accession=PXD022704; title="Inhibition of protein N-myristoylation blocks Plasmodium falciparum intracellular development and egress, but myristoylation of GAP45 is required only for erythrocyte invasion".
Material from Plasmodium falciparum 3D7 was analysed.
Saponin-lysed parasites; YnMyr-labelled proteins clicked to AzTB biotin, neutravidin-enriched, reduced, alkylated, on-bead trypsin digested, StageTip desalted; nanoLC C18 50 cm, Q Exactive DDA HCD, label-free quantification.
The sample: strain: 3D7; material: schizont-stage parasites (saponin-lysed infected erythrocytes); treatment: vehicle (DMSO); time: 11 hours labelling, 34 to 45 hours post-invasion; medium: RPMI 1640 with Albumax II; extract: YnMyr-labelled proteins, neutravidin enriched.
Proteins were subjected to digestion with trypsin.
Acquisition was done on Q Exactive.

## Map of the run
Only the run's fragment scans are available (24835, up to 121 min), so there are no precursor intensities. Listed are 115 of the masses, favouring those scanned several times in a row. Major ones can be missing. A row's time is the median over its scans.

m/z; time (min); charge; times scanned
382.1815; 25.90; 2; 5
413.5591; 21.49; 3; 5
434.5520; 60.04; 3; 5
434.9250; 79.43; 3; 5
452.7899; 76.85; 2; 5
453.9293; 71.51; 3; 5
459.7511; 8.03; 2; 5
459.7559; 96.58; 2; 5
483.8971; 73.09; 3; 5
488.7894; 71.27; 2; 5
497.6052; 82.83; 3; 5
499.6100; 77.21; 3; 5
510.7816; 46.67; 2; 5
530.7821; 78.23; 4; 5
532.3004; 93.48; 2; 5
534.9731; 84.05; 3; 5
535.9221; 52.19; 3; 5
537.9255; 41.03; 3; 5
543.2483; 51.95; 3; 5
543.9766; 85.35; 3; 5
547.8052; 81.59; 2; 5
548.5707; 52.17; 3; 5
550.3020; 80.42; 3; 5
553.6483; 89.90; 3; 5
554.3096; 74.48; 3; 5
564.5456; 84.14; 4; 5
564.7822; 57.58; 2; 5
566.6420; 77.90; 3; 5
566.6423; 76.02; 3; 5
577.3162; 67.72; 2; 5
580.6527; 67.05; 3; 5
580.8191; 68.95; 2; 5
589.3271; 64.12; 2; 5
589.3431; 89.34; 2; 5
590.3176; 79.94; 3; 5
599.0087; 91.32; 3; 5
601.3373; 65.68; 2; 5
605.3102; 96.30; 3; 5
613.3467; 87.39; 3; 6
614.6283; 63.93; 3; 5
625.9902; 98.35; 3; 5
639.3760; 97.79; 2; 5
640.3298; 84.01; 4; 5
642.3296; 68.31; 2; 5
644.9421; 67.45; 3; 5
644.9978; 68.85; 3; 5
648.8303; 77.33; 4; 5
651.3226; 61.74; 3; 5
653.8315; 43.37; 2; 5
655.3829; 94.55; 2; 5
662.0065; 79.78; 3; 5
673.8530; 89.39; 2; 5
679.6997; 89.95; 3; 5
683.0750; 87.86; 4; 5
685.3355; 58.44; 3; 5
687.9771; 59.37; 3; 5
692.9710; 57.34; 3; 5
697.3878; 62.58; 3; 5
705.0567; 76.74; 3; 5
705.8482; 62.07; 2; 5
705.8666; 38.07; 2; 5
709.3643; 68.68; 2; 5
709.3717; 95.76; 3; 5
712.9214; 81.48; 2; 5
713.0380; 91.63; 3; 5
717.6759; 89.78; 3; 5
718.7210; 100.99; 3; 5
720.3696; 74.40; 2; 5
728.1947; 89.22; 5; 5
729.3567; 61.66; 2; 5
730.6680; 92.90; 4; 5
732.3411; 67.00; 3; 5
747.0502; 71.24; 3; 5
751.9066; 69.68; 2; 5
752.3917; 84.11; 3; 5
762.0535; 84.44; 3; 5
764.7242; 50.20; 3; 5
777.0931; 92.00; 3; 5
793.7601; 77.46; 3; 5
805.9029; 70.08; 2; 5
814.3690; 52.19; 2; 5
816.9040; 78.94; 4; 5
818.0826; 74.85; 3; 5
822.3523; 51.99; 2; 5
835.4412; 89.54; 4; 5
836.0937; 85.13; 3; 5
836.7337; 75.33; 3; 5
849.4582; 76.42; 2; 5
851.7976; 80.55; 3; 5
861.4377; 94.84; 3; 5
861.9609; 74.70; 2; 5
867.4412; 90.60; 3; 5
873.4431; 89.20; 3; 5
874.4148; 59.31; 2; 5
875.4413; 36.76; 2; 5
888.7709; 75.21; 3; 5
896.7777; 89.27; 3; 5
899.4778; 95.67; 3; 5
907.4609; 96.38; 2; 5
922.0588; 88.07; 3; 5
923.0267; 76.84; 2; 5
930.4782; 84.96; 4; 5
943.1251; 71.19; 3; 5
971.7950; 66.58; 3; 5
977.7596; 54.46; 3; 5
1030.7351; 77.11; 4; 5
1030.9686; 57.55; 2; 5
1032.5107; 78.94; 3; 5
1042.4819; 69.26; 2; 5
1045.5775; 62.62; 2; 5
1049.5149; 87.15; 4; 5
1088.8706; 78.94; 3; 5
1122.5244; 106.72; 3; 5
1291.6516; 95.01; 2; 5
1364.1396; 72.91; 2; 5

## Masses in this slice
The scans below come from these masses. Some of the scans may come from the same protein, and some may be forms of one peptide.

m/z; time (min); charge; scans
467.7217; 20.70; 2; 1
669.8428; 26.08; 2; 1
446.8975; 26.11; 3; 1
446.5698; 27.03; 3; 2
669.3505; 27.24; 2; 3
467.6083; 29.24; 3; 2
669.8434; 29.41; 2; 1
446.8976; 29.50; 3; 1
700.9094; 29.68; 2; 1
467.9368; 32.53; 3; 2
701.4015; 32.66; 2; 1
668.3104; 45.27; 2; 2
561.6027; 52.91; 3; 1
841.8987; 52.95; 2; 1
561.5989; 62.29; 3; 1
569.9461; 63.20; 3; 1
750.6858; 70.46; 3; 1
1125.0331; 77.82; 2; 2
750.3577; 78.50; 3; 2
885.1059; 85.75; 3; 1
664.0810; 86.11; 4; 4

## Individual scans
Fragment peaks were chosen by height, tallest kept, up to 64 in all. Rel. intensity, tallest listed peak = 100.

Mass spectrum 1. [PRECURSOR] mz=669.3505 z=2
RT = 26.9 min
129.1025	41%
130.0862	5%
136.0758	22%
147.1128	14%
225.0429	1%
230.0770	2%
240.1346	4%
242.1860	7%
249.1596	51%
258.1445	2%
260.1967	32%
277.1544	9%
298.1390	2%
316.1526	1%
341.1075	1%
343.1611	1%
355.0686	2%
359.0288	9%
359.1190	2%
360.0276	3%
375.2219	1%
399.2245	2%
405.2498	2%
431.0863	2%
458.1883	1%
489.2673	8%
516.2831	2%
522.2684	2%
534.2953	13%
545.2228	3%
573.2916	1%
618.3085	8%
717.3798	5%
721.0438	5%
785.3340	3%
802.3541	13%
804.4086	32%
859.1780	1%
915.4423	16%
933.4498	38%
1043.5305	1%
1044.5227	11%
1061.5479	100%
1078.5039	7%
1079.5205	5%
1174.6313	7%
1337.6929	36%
Best match: YIKESVENDIK [very high]
Annotation: y1-H2O = 129.1025; y1-NH3 = 130.0862; imm(Y) = 136.0758; y1 = 147.1128; int(ND) = 230.0770; int(KE-H2O) = 240.1346; y2-H2O = 242.1860; a2 = 249.1596; int(KE) = 258.1445; y2 = 260.1967; b2 = 277.1544; int(ESV-H2O) = 298.1390; int(ESV) = 316.1526; int(END-H2O) = 341.1075; int(VEN) = 343.1611; int(END) = 359.1190; y3 = 375.2219; b3 = 405.2498; int(VEND) = 458.1883; y4 = 489.2673; b4-H2O = 516.2831; y9-H2O++ = 522.2684; b4 = 534.2953; y5 = 618.3085; y6 = 717.3798; y7 = 804.4086; y8-H2O = 915.4423; y8 = 933.4498; y9-H2O = 1043.5305; y9-NH3 = 1044.5227; y9 = 1061.5479; b9 = 1078.5039; y10 = 1174.6313; precursor = 1337.6929

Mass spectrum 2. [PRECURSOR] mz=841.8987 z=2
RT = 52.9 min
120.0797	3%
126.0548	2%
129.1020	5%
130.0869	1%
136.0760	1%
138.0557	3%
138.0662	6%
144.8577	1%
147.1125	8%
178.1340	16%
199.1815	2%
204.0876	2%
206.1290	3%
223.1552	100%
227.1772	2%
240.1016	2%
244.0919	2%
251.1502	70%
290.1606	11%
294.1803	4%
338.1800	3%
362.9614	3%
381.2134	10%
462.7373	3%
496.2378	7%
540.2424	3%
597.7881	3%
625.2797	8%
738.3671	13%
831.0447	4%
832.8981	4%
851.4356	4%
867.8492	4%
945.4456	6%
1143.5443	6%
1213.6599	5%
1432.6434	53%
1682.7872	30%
Best match: HISSDEYIIEDSFK [very high]
Annotation: imm(F) = 120.0797; y1-H2O = 129.1020; y1-NH3 = 130.0869; imm(Y) = 136.0760; y1 = 147.1125; a2 = 223.1552; b2 = 251.1502; y2 = 294.1803; b3 = 338.1800; y3 = 381.2134; y4 = 496.2378; b5 = 540.2424; y5 = 625.2797; y6 = 738.3671; precursor-H2O++ = 832.8981; y7 = 851.4356; b8 = 945.4456; y9 = 1143.5443; y12 = 1432.6434; precursor = 1682.7872

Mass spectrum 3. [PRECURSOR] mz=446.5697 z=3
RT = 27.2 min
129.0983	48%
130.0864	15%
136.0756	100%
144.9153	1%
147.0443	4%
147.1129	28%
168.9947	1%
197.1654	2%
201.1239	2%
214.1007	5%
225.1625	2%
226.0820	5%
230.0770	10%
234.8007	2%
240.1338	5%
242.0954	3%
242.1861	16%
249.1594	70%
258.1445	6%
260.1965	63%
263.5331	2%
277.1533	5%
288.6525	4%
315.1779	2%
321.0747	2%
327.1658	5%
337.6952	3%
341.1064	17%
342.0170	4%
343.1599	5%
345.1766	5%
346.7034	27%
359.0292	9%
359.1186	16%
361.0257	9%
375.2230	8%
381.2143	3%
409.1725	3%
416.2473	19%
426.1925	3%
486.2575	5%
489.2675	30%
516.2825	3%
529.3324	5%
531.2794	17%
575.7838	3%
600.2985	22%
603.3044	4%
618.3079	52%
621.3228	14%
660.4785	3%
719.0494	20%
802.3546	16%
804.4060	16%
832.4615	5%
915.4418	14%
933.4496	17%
Same neutral mass as scan 1, at another charge and at about the same time. Recurring here: that scan's b2, y1, y2, y3, y4, y5, y7 and y8.
Best match: YIKESVENDIK [very high]
Annotation: y1-NH3 = 130.0864; imm(Y) = 136.0756; y1 = 147.1129; int(ND) = 230.0770; int(KE-H2O) = 240.1338; y2-H2O = 242.1861; a2 = 249.1594; int(KE) = 258.1445; y2 = 260.1965; b2 = 277.1533; int(KES-H2O) = 327.1658; int(END-H2O) = 341.1064; int(VEN) = 343.1599; int(KES) = 345.1766; int(END) = 359.1186; y3 = 375.2230; y4 = 489.2675; b4-H2O = 516.2825; y9++ = 531.2794; y5-H2O = 600.2985; y5 = 618.3079; b5 = 621.3228; y7 = 804.4060; y8-H2O = 915.4418; y8 = 933.4496

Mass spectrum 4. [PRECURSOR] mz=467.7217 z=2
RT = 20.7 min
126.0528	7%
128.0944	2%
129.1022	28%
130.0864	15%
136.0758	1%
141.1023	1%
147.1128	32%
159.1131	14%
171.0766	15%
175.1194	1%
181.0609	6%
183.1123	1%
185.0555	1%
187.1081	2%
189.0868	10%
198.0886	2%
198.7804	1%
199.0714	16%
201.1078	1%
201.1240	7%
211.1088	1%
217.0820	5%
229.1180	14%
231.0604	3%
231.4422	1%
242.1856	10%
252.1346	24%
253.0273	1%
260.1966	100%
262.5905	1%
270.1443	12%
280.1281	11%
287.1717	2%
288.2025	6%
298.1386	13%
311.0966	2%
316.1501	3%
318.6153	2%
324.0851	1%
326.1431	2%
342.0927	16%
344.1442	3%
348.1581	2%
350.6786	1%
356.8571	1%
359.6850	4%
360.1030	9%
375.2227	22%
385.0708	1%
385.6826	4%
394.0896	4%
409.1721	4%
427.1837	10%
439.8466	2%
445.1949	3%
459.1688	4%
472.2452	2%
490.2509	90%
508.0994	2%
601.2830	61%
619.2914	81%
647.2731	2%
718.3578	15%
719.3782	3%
Relative to scan 1, this peptide measures about 403.26 Da lighter. Shared peaks include that scan's y1, y2 and y3.
Best match: ESVEN[Deamidated]DIK [very high]
Annotation: y1-H2O = 129.1022; y1-NH3 = 130.0864; y1 = 147.1128; int(SV-CO) = 159.1131; int(SV) = 187.1081; a2 = 189.0868; b2-H2O = 199.0714; int(VE-CO) = 201.1240; int(VE-H2O) = 211.1088; b2 = 217.0820; int(VE) = 229.1180; int(N[Deamidated]D) = 231.0604; y2-H2O = 242.1856; y2 = 260.1966; b3-H2O = 298.1386; b3 = 316.1501; int(EN[Deamidated]D-H2O) = 342.0927; int(VEN[Deamidated]) = 344.1442; y6-H2O++ = 350.6786; y6++ = 359.6850; int(EN[Deamidated]D) = 360.1030; y3 = 375.2227; b4-H2O = 427.1837; b4 = 445.1949; int(VEN[Deamidated]D) = 459.1688; y4-H2O = 472.2452; y4 = 490.2509; y5-H2O = 601.2830; y5 = 619.2914; y6 = 718.3578

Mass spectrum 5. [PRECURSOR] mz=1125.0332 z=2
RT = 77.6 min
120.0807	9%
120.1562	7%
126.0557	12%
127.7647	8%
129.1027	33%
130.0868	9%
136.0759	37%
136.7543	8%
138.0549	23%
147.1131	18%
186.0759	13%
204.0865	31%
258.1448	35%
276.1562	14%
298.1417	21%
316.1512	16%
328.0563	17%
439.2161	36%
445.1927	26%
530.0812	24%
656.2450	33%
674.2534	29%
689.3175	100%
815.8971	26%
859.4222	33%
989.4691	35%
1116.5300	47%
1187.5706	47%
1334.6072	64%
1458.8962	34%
Against scan 4, this peptide measures about 1314.62 Da heavier. The peaks in common include that scan's b3, b4 and y1.
Best match: ESVENDIKFAQEGISYYEK [very high]
Annotation: imm(F) = 120.0807; y1-H2O = 129.1027; y1-NH3 = 130.0868; imm(Y) = 136.0759; y1 = 147.1131; y2-H2O = 258.1448; y2 = 276.1562; b3-H2O = 298.1417; b3 = 316.1512; y3 = 439.2161; b4 = 445.1927; b6-H2O = 656.2450; b6 = 674.2534; y5 = 689.3175; b15-NH3++ = 815.8971; y7 = 859.4222; y9 = 1116.5300; y10 = 1187.5706; y11 = 1334.6072

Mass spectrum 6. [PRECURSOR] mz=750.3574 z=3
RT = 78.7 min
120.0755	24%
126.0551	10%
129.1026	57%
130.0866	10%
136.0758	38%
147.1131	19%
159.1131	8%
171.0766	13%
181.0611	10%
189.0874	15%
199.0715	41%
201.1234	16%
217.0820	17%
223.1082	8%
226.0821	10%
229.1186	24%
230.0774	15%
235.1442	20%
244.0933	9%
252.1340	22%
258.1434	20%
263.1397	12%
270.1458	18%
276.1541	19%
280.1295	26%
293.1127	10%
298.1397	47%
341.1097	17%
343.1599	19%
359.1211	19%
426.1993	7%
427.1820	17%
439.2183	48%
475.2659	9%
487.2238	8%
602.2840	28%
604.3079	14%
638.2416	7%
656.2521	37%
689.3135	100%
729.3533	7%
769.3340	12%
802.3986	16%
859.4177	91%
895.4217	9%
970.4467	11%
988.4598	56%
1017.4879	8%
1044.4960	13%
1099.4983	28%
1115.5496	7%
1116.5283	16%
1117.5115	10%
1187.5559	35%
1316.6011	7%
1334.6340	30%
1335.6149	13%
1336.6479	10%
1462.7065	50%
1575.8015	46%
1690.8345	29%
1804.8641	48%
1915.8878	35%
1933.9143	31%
Same neutral mass as scan 5, at another charge. The peaks in common include scan 5's y1, y2, y3, y5, y7, y9, y10 and y11.
Best match: ESVENDIKFAQEGISYYEK [very high]
Annotation: y1-H2O = 129.1026; y1-NH3 = 130.0866; imm(Y) = 136.0758; y1 = 147.1131; a2 = 189.0874; b2-H2O = 199.0715; int(IS) = 201.1234; b2 = 217.0820; int(EN-H2O) = 226.0821; int(VE) = 229.1186; int(ND) = 230.0774; int(EN) = 244.0933; y2-H2O = 258.1434; y2 = 276.1541; int(YE) = 293.1127; b3-H2O = 298.1397; int(END-H2O) = 341.1097; int(VEN) = 343.1599; int(END) = 359.1211; b4-H2O = 427.1820; y3 = 439.2183; int(KFAQ) = 475.2659; y4 = 602.2840; b6-H2O = 656.2521; y5 = 689.3135; b7-H2O = 769.3340; y6 = 802.3986; y7 = 859.4177; y8-H2O = 970.4467; y8 = 988.4598; b9-H2O = 1044.4960; y9-NH3 = 1099.4983; y9 = 1116.5283; y10 = 1187.5559; y11-H2O = 1316.6011; y11 = 1334.6340; y12 = 1462.7065; y13 = 1575.8015; y14 = 1690.8345; y15 = 1804.8641; y16-H2O = 1915.8878; y16 = 1933.9143

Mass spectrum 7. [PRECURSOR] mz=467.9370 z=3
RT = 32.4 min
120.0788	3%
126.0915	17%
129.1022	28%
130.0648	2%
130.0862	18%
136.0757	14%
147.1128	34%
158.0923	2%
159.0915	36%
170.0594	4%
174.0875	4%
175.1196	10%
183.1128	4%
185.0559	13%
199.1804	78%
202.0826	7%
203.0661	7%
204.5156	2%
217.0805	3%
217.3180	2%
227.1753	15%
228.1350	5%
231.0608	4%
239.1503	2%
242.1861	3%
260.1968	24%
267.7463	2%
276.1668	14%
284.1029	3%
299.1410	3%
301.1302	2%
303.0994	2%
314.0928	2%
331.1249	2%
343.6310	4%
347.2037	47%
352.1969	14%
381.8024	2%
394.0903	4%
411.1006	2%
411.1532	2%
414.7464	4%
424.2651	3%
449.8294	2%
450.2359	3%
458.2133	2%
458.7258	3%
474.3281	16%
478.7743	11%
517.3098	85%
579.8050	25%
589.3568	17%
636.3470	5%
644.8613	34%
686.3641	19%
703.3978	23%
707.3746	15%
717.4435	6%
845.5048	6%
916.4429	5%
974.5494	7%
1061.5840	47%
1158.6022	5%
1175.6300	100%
Best match: LLNSEQKN[Deamidated]TLLK [very high]
Annotation: y1-H2O = 129.1022; y1-NH3 = 130.0862; y1 = 147.1128; int(NS-CO) = 174.0875; a2 = 199.1804; int(NS) = 202.0826; int(SE) = 217.0805; b2 = 227.1753; int(LN) = 228.1350; y2-H2O = 242.1861; y2 = 260.1968; int(NSE) = 331.1249; y7-NH3++ = 414.7464; y4 = 474.3281; y8-H2O++ = 478.7743; y10-NH3++ = 579.8050; y5 = 589.3568; y11-NH3++ = 636.3470; y11++ = 644.8613; y6 = 717.4435; y7 = 845.5048; y8 = 974.5494; y9 = 1061.5840; y10-NH3 = 1158.6022; y10 = 1175.6300

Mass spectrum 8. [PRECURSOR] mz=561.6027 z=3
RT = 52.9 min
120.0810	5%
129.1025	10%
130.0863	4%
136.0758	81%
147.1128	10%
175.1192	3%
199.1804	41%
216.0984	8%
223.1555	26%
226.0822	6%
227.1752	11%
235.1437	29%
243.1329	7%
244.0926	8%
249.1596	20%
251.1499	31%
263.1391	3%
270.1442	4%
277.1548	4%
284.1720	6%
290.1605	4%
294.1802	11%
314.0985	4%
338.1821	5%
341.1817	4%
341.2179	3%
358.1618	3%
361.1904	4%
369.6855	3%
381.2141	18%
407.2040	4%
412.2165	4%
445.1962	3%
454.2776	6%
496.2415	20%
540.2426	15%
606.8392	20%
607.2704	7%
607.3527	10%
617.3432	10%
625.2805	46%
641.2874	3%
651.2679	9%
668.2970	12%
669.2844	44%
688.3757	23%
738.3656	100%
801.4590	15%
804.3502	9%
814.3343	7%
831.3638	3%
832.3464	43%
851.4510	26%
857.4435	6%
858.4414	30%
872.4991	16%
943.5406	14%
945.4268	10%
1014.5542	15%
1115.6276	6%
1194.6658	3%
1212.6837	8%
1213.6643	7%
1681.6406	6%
The same neutral mass as scan 2, at another charge and at about the same time. The peaks in common include scan 2's b8, y1, y2, y3, y4, y5, y6 and y7.
Best match: HISSDEYIIEDSFK [very high]
Annotation: imm(F) = 120.0810; y1-H2O = 129.1025; y1-NH3 = 130.0863; imm(Y) = 136.0758; y1 = 147.1128; a2 = 223.1555; int(IE) = 243.1329; b2 = 251.1499; y2-NH3 = 277.1548; y2 = 294.1802; b3 = 338.1821; int(IED) = 358.1618; y6++ = 369.6855; y3 = 381.2141; b4-H2O = 407.2040; int(IEDS) = 445.1962; y4 = 496.2415; b5 = 540.2426; y5-H2O = 607.2704; y5 = 625.2805; a6 = 641.2874; b6-H2O = 651.2679; b6 = 669.2844; y6 = 738.3656; a7 = 804.3502; b7-H2O = 814.3343; b7 = 832.3464; y7 = 851.4510; b8 = 945.4268
Looks chimeric with: IINEPTAAAIAYGLHK (3+), giving b2 = 227.1752; y2 = 284.1720; b3 = 341.2179; y4 = 454.2776; y5 = 617.3432; y6 = 688.3757; y7 = 801.4590; y8 = 872.4991; y9 = 943.5406; y11 = 1115.6276

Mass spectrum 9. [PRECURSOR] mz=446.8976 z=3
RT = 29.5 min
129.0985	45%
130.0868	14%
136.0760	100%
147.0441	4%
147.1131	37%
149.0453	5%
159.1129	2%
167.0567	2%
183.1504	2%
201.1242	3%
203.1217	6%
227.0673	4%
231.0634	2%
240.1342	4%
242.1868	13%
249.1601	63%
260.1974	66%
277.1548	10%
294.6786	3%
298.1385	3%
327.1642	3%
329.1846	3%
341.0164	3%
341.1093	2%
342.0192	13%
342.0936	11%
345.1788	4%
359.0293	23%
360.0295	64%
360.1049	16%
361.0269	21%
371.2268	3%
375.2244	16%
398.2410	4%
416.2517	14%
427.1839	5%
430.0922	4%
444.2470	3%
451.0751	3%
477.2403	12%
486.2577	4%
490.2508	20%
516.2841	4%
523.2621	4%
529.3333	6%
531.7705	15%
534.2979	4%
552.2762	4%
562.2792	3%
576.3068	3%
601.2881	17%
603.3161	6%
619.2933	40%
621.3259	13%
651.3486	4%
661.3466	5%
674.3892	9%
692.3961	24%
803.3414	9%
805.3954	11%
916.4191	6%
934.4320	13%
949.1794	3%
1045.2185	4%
Against scan 3, this peptide measures about 0.98 Da heavier. Recurring here: scan 3's b2, b5, y1, y2 and y3. Moved by the same mass, divided by the ion's charge: scan 3's y4 to 490.2508, y5 to 619.2933, y7 to 805.3954, y8 to 934.4320, y9++ to 531.7705.
Best match: YIKESVEN[Deamidated]DIK [very high]
Annotation: y1-NH3 = 130.0868; imm(Y) = 136.0760; y1 = 147.1131; int(N[Deamidated]D) = 231.0634; y2-H2O = 242.1868; a2 = 249.1601; y2 = 260.1974; b2 = 277.1548; int(KES-H2O) = 327.1642; int(EN[Deamidated]D-H2O) = 342.0936; int(KES) = 345.1788; int(EN[Deamidated]D) = 360.1049; int(IKE) = 371.2268; y3 = 375.2244; int(KESV) = 444.2470; y4 = 490.2508; b4-H2O = 516.2841; y9-NH3++ = 523.2621; y9++ = 531.7705; b4 = 534.2979; y5-H2O = 601.2881; b5-H2O = 603.3161; y5 = 619.2933; b5 = 621.3259; y7 = 805.3954; y8-H2O = 916.4191; y8 = 934.4320

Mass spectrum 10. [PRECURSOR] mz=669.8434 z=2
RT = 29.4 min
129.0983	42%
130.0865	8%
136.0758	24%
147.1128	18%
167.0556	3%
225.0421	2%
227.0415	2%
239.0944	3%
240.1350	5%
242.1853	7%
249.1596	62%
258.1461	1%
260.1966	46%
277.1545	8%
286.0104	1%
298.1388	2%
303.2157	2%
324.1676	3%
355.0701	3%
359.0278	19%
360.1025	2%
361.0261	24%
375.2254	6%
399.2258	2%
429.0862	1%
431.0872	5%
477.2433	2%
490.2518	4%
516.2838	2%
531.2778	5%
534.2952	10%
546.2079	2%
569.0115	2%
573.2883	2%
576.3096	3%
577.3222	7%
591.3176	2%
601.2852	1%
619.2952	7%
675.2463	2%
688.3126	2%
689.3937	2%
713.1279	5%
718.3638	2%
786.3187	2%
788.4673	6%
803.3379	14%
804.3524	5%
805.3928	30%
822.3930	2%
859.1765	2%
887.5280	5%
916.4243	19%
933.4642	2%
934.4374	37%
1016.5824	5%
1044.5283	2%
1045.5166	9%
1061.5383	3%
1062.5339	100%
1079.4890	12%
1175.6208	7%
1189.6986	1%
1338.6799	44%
Same neutral mass as scan 9, at another charge and at about the same time. Shared peaks include scan 9's b4, y1, y2, y3, y4, y5, y7 and y8.
Best match: YIKESVEN[Deamidated]DIK [very high]
Annotation: y1-NH3 = 130.0865; imm(Y) = 136.0758; y1 = 147.1128; int(KE-H2O) = 240.1350; y2-H2O = 242.1853; a2 = 249.1596; int(KE) = 258.1461; y2 = 260.1966; b2 = 277.1545; int(EN[Deamidated]D) = 360.1025; y3 = 375.2254; y4 = 490.2518; b4-H2O = 516.2838; b4 = 534.2952; y5-H2O = 601.2852; y5 = 619.2952; y6 = 718.3638; y7 = 805.3928; y8-H2O = 916.4243; y8 = 934.4374; y9-H2O = 1044.5283; y9-NH3 = 1045.5166; y9 = 1062.5339; b9 = 1079.4890; y10 = 1175.6208; precursor = 1338.6799

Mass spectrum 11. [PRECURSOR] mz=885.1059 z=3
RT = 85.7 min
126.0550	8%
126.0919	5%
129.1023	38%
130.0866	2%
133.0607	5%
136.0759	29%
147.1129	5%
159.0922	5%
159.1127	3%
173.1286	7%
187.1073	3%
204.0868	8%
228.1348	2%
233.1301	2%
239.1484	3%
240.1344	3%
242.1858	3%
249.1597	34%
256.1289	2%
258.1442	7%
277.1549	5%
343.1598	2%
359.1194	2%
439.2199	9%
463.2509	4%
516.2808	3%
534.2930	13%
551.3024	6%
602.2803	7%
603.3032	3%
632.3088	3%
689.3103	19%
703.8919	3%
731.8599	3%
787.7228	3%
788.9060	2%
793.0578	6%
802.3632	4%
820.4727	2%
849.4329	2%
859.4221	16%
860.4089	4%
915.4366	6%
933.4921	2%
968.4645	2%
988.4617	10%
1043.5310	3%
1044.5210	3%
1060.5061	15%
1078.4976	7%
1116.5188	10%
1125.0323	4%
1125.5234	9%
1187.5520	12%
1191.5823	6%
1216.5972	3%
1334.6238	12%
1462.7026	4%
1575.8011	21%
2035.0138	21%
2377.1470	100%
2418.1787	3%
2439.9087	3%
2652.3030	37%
Relative to scan 5, this peptide measures about 404.24 Da heavier. Recurring here: scan 5's y1, y3, y5, y7, y9, y10 and y11. Moved by the same mass: that scan's b4 to 849.4329 (b7 here), b6 to 1078.4976 (b9 here).
Best match: YIKESVENDIKFAQEGISYYEK [very high]
Annotation: y1-H2O = 129.1023; y1-NH3 = 130.0866; imm(Y) = 136.0759; y1 = 147.1129; int(SV-CO) = 159.1127; int(SV) = 187.1073; int(IK) = 242.1858; a2 = 249.1597; y2-H2O = 258.1442; b2 = 277.1549; int(VEN) = 343.1598; int(END) = 359.1194; y3 = 439.2199; b4-H2O = 516.2808; b4 = 534.2930; y4 = 602.2803; b5-H2O = 603.3032; y5 = 689.3103; y12++ = 731.8599; y20+++ = 793.0578; b7 = 849.4329; y7 = 859.4221; y8 = 988.4617; y18++ = 1060.5061; b9 = 1078.4976; y9 = 1116.5188; y19++ = 1125.0323; y10 = 1187.5520; b10 = 1191.5823; y11 = 1334.6238; y12 = 1462.7026; y13 = 1575.8011; b18-NH3 = 2035.0138; y20 = 2377.1470

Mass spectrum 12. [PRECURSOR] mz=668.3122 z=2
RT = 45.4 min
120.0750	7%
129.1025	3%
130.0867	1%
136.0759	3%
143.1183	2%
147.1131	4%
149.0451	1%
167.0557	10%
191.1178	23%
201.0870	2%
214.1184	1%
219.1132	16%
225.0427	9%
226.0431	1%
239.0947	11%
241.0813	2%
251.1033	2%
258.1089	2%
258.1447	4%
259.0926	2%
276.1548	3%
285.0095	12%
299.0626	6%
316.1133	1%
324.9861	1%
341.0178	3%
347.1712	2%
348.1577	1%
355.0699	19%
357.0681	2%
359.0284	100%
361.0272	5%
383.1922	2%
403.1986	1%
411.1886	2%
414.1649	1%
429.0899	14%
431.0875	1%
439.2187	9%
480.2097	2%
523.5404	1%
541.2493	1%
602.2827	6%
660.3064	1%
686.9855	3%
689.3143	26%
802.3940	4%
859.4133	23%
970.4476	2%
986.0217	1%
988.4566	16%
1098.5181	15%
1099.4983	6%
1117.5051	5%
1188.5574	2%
Compared with scan 6, this peptide measures about 913.44 Da lighter. Recurring here: that scan's y1, y2, y3, y4, y5, y6, y7 and y8.
Best match: FAQ[Deamidated]EGISYYEK [high]; FAQEGISYYEK isolated at M+1 [very low]
Annotation (top candidate): y1-H2O = 129.1025; y1-NH3 = 130.0867; imm(Y) = 136.0759; y1 = 147.1131; a2 = 191.1178; b2 = 219.1132; y2-H2O = 258.1447; y2 = 276.1548; int(Q[Deamidated]EG) = 316.1133; b3 = 348.1577; int(SYY) = 414.1649; y3 = 439.2187; y4 = 602.2827; y5 = 689.3143; y6 = 802.3940; y7 = 859.4133; y8-H2O = 970.4476; y8 = 988.4566; y9-H2O = 1099.4983; y9 = 1117.5051; y10 = 1188.5574

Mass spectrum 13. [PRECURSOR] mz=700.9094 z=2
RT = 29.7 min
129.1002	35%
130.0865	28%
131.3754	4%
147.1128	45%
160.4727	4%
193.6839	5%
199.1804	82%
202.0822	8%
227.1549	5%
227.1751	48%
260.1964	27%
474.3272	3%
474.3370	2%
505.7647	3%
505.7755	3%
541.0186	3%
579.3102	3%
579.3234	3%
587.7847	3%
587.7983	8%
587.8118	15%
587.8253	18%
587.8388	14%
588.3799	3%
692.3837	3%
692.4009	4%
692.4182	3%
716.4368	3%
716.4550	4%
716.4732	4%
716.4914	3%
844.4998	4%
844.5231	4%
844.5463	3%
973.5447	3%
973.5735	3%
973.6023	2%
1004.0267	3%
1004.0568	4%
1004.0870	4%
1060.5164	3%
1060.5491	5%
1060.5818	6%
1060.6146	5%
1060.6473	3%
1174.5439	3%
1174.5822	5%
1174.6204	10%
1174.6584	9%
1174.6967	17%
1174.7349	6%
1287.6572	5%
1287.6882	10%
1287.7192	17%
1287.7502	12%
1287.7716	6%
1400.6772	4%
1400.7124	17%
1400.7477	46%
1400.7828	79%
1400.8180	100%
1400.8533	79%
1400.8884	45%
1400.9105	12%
Compared with scan 7, the neutral mass is about 0.98 Da lighter. Shared peaks include that scan's b2, y1, y2 and y4. Moved by the same mass: that scan's y5 to 588.3799, y6 to 716.4732, y7 to 844.5231, y8 to 973.5735, y9 to 1060.6146.
Best match: LLNSEQKNTLLK [very high]
Annotation: y1-NH3 = 130.0865; y1 = 147.1128; a2 = 199.1804; b2 = 227.1751; y2 = 260.1964; y4 = 474.3272; b9-H2O++ = 505.7647; y10-NH3++ = 579.3102; y10++ = 587.8253; y5 = 588.3799; precursor-NH3++ = 692.4009; y6 = 716.4732; y7 = 844.5231; y8 = 973.5735; y9 = 1060.6146; y10 = 1174.6584; y11 = 1287.7192; precursor = 1400.8180

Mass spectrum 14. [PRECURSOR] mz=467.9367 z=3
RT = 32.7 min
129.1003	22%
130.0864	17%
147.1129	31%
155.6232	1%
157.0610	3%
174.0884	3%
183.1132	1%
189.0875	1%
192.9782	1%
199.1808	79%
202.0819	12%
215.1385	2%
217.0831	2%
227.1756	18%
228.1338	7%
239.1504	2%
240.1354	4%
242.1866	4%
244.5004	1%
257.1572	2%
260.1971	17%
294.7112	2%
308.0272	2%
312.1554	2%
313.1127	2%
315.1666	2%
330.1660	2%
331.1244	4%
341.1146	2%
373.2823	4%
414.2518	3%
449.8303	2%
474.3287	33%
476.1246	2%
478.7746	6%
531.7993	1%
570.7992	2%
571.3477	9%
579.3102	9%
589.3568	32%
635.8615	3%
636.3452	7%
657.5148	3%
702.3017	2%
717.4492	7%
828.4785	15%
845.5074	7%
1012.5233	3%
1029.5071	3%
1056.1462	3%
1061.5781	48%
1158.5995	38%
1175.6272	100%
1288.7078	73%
Same precursor as scan 7 and at about the same time. Shared peaks include that scan's y1, y2, y4, y5, y6, y7, y9 and y10.
Best match: LLNSEQKN[Deamidated]TLLK [very high]
Annotation: y1-NH3 = 130.0864; y1 = 147.1129; int(NS-CO) = 174.0884; int(SE-CO) = 189.0875; a2 = 199.1808; int(NS) = 202.0819; int(TL) = 215.1385; int(SE) = 217.0831; b2 = 227.1756; int(LN) = 228.1338; y2-H2O = 242.1866; y2 = 260.1971; int(N[Deamidated]TL-H2O) = 312.1554; int(NSE-H2O) = 313.1127; int(LNS) = 315.1666; int(N[Deamidated]TL) = 330.1660; int(NSE) = 331.1244; y3 = 373.2823; y7-H2O++ = 414.2518; y4 = 474.3287; y8-H2O++ = 478.7746; y5-H2O = 571.3477; y10-H2O++ = 579.3102; y5 = 589.3568; y11-H2O++ = 635.8615; y11-NH3++ = 636.3452; y6 = 717.4492; y7-NH3 = 828.4785; y7 = 845.5074; y9 = 1061.5781; y10-NH3 = 1158.5995; y10 = 1175.6272; y11 = 1288.7078

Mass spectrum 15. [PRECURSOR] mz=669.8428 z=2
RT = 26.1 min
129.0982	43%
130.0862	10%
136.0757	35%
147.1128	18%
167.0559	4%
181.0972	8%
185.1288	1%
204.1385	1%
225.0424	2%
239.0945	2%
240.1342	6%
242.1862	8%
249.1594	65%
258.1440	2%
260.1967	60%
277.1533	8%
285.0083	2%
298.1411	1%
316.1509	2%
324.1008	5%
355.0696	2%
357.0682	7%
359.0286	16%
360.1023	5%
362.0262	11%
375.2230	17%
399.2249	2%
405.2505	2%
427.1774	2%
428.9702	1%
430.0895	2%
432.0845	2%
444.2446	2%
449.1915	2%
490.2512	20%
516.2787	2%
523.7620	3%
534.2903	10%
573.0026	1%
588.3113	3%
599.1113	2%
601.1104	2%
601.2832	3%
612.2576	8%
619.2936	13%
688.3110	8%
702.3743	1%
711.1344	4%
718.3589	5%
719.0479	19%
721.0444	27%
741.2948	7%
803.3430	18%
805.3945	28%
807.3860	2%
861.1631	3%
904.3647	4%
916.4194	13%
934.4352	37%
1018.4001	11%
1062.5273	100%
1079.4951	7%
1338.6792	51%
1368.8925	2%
The same neutral mass as scan 9, in a different charge state, but 3 min earlier. The peaks in common include scan 9's b4, y1, y2, y3, y4, y5, y7 and y8.
Best match: YIKESVEN[Deamidated]DIK [very high]
Annotation: y1-NH3 = 130.0862; imm(Y) = 136.0757; y1 = 147.1128; int(KE-H2O) = 240.1342; y2-H2O = 242.1862; a2 = 249.1594; int(KE) = 258.1440; y2 = 260.1967; b2 = 277.1533; int(ESV-H2O) = 298.1411; int(ESV) = 316.1509; int(EN[Deamidated]D) = 360.1023; y3 = 375.2230; b3 = 405.2505; int(KESV) = 444.2446; y4 = 490.2512; b4-H2O = 516.2787; b4 = 534.2903; y10++ = 588.3113; y5-H2O = 601.2832; y5 = 619.2936; b6-H2O = 702.3743; y6 = 718.3589; y7 = 805.3945; y8-H2O = 916.4194; y8 = 934.4352; y9 = 1062.5273; b9 = 1079.4951; precursor = 1338.6792

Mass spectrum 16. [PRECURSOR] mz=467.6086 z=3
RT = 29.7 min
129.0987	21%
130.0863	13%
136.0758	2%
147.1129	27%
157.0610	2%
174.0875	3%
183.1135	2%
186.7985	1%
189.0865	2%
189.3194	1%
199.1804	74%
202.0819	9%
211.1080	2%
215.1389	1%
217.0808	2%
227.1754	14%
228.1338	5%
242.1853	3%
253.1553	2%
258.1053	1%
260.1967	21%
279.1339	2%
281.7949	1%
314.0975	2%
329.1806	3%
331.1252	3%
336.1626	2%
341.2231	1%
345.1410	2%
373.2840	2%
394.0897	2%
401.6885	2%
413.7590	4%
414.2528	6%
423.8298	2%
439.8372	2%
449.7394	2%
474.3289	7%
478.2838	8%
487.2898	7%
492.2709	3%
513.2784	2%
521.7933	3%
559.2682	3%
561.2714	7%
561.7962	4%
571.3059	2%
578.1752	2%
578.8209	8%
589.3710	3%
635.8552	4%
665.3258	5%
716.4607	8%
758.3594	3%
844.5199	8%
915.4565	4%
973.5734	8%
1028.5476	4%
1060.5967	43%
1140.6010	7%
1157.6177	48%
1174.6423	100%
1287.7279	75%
Same neutral mass as scan 13, in a different charge state and at about the same time. The peaks in common include that scan's y2, y4, y6, y7, y8, y9, y10 and y11.
Best match: LLNSEQKNTLLK [very high]
Annotation: y1-NH3 = 130.0863; y1 = 147.1129; int(NS-CO) = 174.0875; int(SE-CO) = 189.0865; a2 = 199.1804; int(NS) = 202.0819; int(TL) = 215.1389; int(SE) = 217.0808; b2 = 227.1754; int(LN) = 228.1338; y2-H2O = 242.1853; y2 = 260.1967; int(NTL) = 329.1806; int(NSE) = 331.1252; b3 = 341.2231; int(SEQ) = 345.1410; y3 = 373.2840; y7-H2O++ = 413.7590; y7-NH3++ = 414.2528; y4 = 474.3289; y8-H2O++ = 478.2838; y8++ = 487.2898; y9-H2O++ = 521.7933; b10++ = 571.3059; y10-H2O++ = 578.8209; y11-NH3++ = 635.8552; y6 = 716.4607; y7 = 844.5199; y8 = 973.5734; b9 = 1028.5476; y9 = 1060.5967; y10-NH3 = 1157.6177; y10 = 1174.6423; y11 = 1287.7279

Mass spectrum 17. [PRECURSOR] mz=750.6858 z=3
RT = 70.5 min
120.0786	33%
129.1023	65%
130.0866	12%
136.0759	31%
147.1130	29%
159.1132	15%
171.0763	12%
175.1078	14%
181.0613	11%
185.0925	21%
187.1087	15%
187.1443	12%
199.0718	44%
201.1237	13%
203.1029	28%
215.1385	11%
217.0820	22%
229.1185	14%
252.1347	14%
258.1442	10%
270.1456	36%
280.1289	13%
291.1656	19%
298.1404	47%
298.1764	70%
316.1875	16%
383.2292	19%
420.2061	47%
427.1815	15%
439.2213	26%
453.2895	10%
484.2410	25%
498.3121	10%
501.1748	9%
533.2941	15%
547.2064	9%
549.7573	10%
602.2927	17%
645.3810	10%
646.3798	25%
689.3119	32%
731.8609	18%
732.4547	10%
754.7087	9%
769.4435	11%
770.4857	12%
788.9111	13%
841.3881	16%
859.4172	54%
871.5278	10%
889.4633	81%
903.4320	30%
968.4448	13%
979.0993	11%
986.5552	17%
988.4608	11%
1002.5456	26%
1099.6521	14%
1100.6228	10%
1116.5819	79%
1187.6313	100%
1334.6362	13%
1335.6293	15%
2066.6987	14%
Against scan 5, this peptide measures about 0.98 Da heavier. Recurring here: that scan's y1, y3, y5, y7 and y11.
Best match: ESVEN[Deamidated]DIKFAQEGISYYEK [high]; ESVENDIKFAQ[Deamidated]EGISYYEK [very low]
Annotation (top candidate): imm(F) = 120.0786; y1-H2O = 129.1023; y1-NH3 = 130.0866; imm(Y) = 136.0759; y1 = 147.1130; b2-H2O = 199.0718; b2 = 217.0820; y2-H2O = 258.1442; b3-H2O = 298.1404; b4-H2O = 427.1815; y3 = 439.2213; y9-H2O++ = 549.7573; y5 = 689.3119; y12++ = 731.8609; y7 = 859.4172; y15++ = 903.4320; y8 = 988.4608; y11 = 1334.6362; y11 iso1 = 1335.6293

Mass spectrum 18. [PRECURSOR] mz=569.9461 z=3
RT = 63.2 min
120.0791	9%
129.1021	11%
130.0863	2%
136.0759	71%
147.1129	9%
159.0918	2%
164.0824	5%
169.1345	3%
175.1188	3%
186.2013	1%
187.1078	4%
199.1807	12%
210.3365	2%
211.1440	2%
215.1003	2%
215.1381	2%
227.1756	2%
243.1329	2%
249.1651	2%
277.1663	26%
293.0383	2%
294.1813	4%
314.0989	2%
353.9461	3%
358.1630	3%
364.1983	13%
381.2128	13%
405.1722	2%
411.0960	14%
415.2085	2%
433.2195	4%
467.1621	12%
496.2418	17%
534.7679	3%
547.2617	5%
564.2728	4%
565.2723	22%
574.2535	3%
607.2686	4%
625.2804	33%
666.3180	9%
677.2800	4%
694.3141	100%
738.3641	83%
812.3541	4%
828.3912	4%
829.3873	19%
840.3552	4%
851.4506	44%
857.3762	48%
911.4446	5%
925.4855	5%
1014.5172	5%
Best match: [Delta:H(2)C(2)]-HISSNEYIIEDSFK [high]
Annotation: imm(F) = 120.0791; y1-H2O = 129.1021; y1-NH3 = 130.0863; imm(Y) = 136.0759; y1 = 147.1129; b1 = 164.0824; int(II-CO) = 199.1807; int(IE-CO) = 215.1381; int(II) = 227.1756; int(IE) = 243.1329; b2 = 277.1663; y2 = 294.1813; int(IED) = 358.1630; b3 = 364.1983; y3 = 381.2128; b4-H2O = 433.2195; y4 = 496.2418; b5-H2O = 547.2617; precursor-NH3+++ = 564.2728; b5 = 565.2723; y5-H2O = 607.2686; y5 = 625.2804; a6 = 666.3180; b6 = 694.3141; y6 = 738.3641; a7 = 829.3873; b7-NH3 = 840.3552; y7 = 851.4506; b7 = 857.3762; y8 = 1014.5172

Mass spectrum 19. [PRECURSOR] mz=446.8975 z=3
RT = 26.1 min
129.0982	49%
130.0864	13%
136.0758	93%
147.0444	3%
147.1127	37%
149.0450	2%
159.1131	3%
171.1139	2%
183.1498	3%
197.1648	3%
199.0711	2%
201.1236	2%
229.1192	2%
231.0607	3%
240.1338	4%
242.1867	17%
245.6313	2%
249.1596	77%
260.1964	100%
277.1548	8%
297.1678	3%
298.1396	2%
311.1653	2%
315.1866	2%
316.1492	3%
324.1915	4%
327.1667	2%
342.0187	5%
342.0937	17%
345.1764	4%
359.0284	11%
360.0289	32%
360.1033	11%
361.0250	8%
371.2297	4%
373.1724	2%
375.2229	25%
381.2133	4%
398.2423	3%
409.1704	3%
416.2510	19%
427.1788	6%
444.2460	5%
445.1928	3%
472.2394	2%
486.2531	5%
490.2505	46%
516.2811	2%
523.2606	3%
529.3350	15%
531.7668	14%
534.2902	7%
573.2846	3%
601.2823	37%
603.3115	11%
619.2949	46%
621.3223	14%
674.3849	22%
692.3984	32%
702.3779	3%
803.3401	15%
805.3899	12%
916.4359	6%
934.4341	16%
Same precursor as scan 9, but 3 min earlier. Recurring here: that scan's y1, y2, y3, y4, y5, y7, y8 and y9++.
Best match: YIKESVEN[Deamidated]DIK [very high]
Annotation: y1-NH3 = 130.0864; imm(Y) = 136.0758; y1 = 147.1127; int(VE-CO) = 201.1236; int(VE) = 229.1192; int(N[Deamidated]D) = 231.0607; y2-H2O = 242.1867; y4++ = 245.6313; a2 = 249.1596; y2 = 260.1964; b2 = 277.1548; int(ESV-H2O) = 298.1396; b5++ = 311.1653; int(ESV) = 316.1492; int(KES-H2O) = 327.1667; int(EN[Deamidated]D-H2O) = 342.0937; int(KES) = 345.1764; int(EN[Deamidated]D) = 360.1033; int(IKE) = 371.2297; y3 = 375.2229; int(KESV) = 444.2460; int(ESVE) = 445.1928; y4-H2O = 472.2394; y4 = 490.2505; b4-H2O = 516.2811; y9-NH3++ = 523.2606; y9++ = 531.7668; b4 = 534.2902; y5-H2O = 601.2823; b5-H2O = 603.3115; y5 = 619.2949; b5 = 621.3223; b6-H2O = 702.3779; y7 = 805.3899; y8 = 934.4341

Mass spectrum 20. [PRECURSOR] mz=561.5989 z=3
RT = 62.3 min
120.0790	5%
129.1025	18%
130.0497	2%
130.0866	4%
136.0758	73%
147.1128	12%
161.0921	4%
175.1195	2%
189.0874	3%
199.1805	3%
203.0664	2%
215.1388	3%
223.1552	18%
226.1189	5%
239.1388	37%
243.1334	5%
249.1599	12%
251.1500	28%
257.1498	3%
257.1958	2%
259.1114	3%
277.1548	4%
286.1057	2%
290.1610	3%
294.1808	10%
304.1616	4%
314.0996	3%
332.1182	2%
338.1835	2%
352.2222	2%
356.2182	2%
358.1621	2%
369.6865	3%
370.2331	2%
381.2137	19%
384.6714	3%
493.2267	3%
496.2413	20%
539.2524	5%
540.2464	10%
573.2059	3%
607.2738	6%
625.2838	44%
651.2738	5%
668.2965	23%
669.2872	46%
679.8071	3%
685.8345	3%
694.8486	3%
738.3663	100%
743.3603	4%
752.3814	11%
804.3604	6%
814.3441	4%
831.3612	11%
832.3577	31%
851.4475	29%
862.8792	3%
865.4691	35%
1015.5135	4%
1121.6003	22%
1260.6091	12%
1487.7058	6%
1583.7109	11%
Same neutral mass as scan 2, in a different charge state, but 9 min later. The peaks in common include that scan's b5, y1, y2, y3, y4, y5, y6 and y7.
Best match: HISSDEYIIEDSFK [high]
Annotation: imm(F) = 120.0790; y1-H2O = 129.1025; y1-NH3 = 130.0866; imm(Y) = 136.0758; y1 = 147.1128; int(SD) = 203.0664; int(IE-CO) = 215.1388; a2 = 223.1552; int(IE) = 243.1334; b2 = 251.1500; y2-NH3 = 277.1548; y2 = 294.1808; b3 = 338.1835; int(IIE) = 356.2182; int(IED) = 358.1621; y6++ = 369.6865; y3 = 381.2137; y4 = 496.2413; b5 = 540.2464; y5-H2O = 607.2738; y5 = 625.2838; b6-H2O = 651.2738; b6 = 669.2872; y6 = 738.3663; b7-H2O = 814.3441; b7 = 832.3577; y7 = 851.4475

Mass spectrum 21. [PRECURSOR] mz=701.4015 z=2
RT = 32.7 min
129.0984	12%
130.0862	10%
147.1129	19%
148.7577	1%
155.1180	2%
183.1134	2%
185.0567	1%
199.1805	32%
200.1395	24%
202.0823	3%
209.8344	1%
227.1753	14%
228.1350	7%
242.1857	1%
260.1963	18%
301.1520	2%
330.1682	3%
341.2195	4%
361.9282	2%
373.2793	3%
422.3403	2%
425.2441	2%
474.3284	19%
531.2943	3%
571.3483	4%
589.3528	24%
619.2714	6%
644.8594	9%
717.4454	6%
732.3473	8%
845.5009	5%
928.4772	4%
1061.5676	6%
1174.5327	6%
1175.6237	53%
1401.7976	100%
The same neutral mass as scan 14, at another charge and at about the same time. The peaks in common include that scan's y2, y3, y4, y5, y6, y7, y9 and y10.
Best match: LLNSEQKN[Deamidated]TLLK [very high]
Annotation: y1-NH3 = 130.0862; y1 = 147.1129; a2 = 199.1805; int(LN-CO) = 200.1395; int(NS) = 202.0823; b2 = 227.1753; int(LN) = 228.1350; y2-H2O = 242.1857; y2 = 260.1963; int(N[Deamidated]TL) = 330.1682; b3 = 341.2195; y3 = 373.2793; y4 = 474.3284; y9++ = 531.2943; y5-H2O = 571.3483; y5 = 589.3528; y11++ = 644.8594; y6 = 717.4454; y7 = 845.5009; b8 = 928.4772; y9 = 1061.5676; y10 = 1175.6237; precursor = 1401.7976

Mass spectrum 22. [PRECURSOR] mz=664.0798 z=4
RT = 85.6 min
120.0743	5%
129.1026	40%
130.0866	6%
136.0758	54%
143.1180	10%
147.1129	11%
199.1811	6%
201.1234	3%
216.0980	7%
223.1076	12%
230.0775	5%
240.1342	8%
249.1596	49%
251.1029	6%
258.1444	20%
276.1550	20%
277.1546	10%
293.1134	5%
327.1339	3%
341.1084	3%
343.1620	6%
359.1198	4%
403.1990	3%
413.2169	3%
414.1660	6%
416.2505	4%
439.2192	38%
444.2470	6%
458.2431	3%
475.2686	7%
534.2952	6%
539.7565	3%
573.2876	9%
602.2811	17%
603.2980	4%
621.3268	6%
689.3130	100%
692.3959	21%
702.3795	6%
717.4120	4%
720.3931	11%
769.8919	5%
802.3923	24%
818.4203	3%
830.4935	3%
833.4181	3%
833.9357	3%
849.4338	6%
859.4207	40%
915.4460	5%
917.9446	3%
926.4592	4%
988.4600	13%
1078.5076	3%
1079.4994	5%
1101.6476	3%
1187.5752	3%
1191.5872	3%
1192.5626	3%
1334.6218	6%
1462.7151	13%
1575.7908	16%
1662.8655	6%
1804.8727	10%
Same neutral mass as scan 11, at another charge and at about the same time. Recurring here: that scan's y3, y4, y5, y7, y8, y11, y12 and y13.
Best match: YIKESVENDIKFAQEGISYYEK [very high]
Annotation: y1-H2O = 129.1026; y1-NH3 = 130.0866; imm(Y) = 136.0758; y1 = 147.1129; int(IS) = 201.1234; int(SY-CO) = 223.1076; int(ND) = 230.0775; a2 = 249.1596; int(SY) = 251.1029; y2-H2O = 258.1444; y2 = 276.1550; b2 = 277.1546; int(YE) = 293.1134; int(YY) = 327.1339; int(END-H2O) = 341.1084; int(VEN) = 343.1620; int(END) = 359.1198; int(SYY) = 414.1660; y3 = 439.2192; int(KESV) = 444.2470; int(KFAQ) = 475.2686; b4 = 534.2952; b9++ = 539.7565; y4 = 602.2811; b5 = 621.3268; y5 = 689.3130; a6 = 692.3959; b6-H2O = 702.3795; b6 = 720.3931; y6 = 802.3923; b14++ = 833.4181; b7 = 849.4338; y7 = 859.4207; b16-NH3++ = 917.9446; b16++ = 926.4592; y8 = 988.4600; b9 = 1078.5076; b10 = 1191.5872; y11 = 1334.6218; y12 = 1462.7151; y13 = 1575.7908; y15 = 1804.8727

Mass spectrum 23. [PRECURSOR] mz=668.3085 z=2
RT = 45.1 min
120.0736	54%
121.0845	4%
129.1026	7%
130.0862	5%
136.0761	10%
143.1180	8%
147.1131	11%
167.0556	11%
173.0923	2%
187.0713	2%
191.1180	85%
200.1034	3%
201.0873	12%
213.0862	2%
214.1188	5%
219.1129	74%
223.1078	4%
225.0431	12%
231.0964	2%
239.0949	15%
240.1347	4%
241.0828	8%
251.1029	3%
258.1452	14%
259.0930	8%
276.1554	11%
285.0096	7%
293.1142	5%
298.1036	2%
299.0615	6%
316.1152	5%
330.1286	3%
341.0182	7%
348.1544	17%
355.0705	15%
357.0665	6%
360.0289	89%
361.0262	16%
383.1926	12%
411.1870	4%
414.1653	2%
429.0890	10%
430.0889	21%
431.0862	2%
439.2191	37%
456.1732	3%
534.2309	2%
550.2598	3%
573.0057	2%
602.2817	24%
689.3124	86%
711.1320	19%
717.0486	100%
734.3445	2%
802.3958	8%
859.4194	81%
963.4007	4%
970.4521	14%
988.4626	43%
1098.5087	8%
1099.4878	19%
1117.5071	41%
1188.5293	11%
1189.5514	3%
Same precursor as scan 12 and at about the same time. Recurring here: scan 12's y2, y3, y4, y5, y6, y7, y8 and y9.
Best match: FAQ[Deamidated]EGISYYEK [very high]
Annotation: y1-H2O = 129.1026; y1-NH3 = 130.0862; imm(Y) = 136.0761; y1 = 147.1131; int(AQ[Deamidated]-CO) = 173.0923; int(EG) = 187.0713; a2 = 191.1180; int(AQ[Deamidated]) = 201.0873; b2 = 219.1129; int(SY-CO) = 223.1078; int(Q[Deamidated]E-CO) = 231.0964; int(Q[Deamidated]E-H2O) = 241.0828; int(SY) = 251.1029; y2-H2O = 258.1452; int(Q[Deamidated]E) = 259.0930; y2 = 276.1554; int(YE) = 293.1142; int(Q[Deamidated]EG-H2O) = 298.1036; int(Q[Deamidated]EG) = 316.1152; int(AQ[Deamidated]E) = 330.1286; b3 = 348.1544; int(SYY) = 414.1653; y3 = 439.2191; int(YYE) = 456.1732; y4 = 602.2817; y5 = 689.3124; b7 = 734.3445; y6 = 802.3958; y7 = 859.4194; y8-H2O = 970.4521; y8 = 988.4626; y9-H2O = 1099.4878; y9 = 1117.5071; y10 = 1188.5293

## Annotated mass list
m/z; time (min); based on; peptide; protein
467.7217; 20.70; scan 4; ESVEN[Deamidated]DIK; MSP1
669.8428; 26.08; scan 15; YIKESVEN[Deamidated]DIK; MSP1
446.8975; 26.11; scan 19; YIKESVEN[Deamidated]DIK; MSP1
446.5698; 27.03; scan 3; YIKESVENDIK; MSP1
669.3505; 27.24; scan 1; YIKESVENDIK; MSP1
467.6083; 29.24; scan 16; LLNSEQKNTLLK; MSP1
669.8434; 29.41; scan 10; YIKESVEN[Deamidated]DIK; MSP1
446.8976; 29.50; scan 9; YIKESVEN[Deamidated]DIK; MSP1
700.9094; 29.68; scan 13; LLNSEQKNTLLK; MSP1
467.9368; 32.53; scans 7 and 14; LLNSEQKN[Deamidated]TLLK; MSP1
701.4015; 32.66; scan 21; LLNSEQKN[Deamidated]TLLK; MSP1
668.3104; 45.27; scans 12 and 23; FAQ[Deamidated]EGISYYEK; MSP1
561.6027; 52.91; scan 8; HISSDEYIIEDSFK; MSP1 (or a close relative)
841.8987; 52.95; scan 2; HISSDEYIIEDSFK; MSP1 (or a close relative)
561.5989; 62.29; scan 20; HISSDEYIIEDSFK; MSP1 (or a close relative)
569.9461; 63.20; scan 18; [Delta:H(2)C(2)]-HISSNEYIIEDSFK; MSP1
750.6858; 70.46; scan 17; ESVEN[Deamidated]DIKFAQEGISYYEK (site uncertain); MSP1
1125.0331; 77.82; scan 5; ESVENDIKFAQEGISYYEK; MSP1
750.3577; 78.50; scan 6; ESVENDIKFAQEGISYYEK; MSP1
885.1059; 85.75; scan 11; YIKESVENDIKFAQEGISYYEK; MSP1
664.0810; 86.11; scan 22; YIKESVENDIKFAQEGISYYEK; MSP1

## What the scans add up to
- Scans 1, 2, 3, 4, 5, 6, 7, 8, 9, 10, 11, 12, 13, 14, 15, 16, 17, 18, 19, 20, 21, 22 and 23: 8 peptides of Merozoite surface protein 1 (MSP1, Q8I0U8). These scans cover residues 1400-1425 and 1429-1450 of its 1720 residues. 1 of the peptides could also come from a close relative.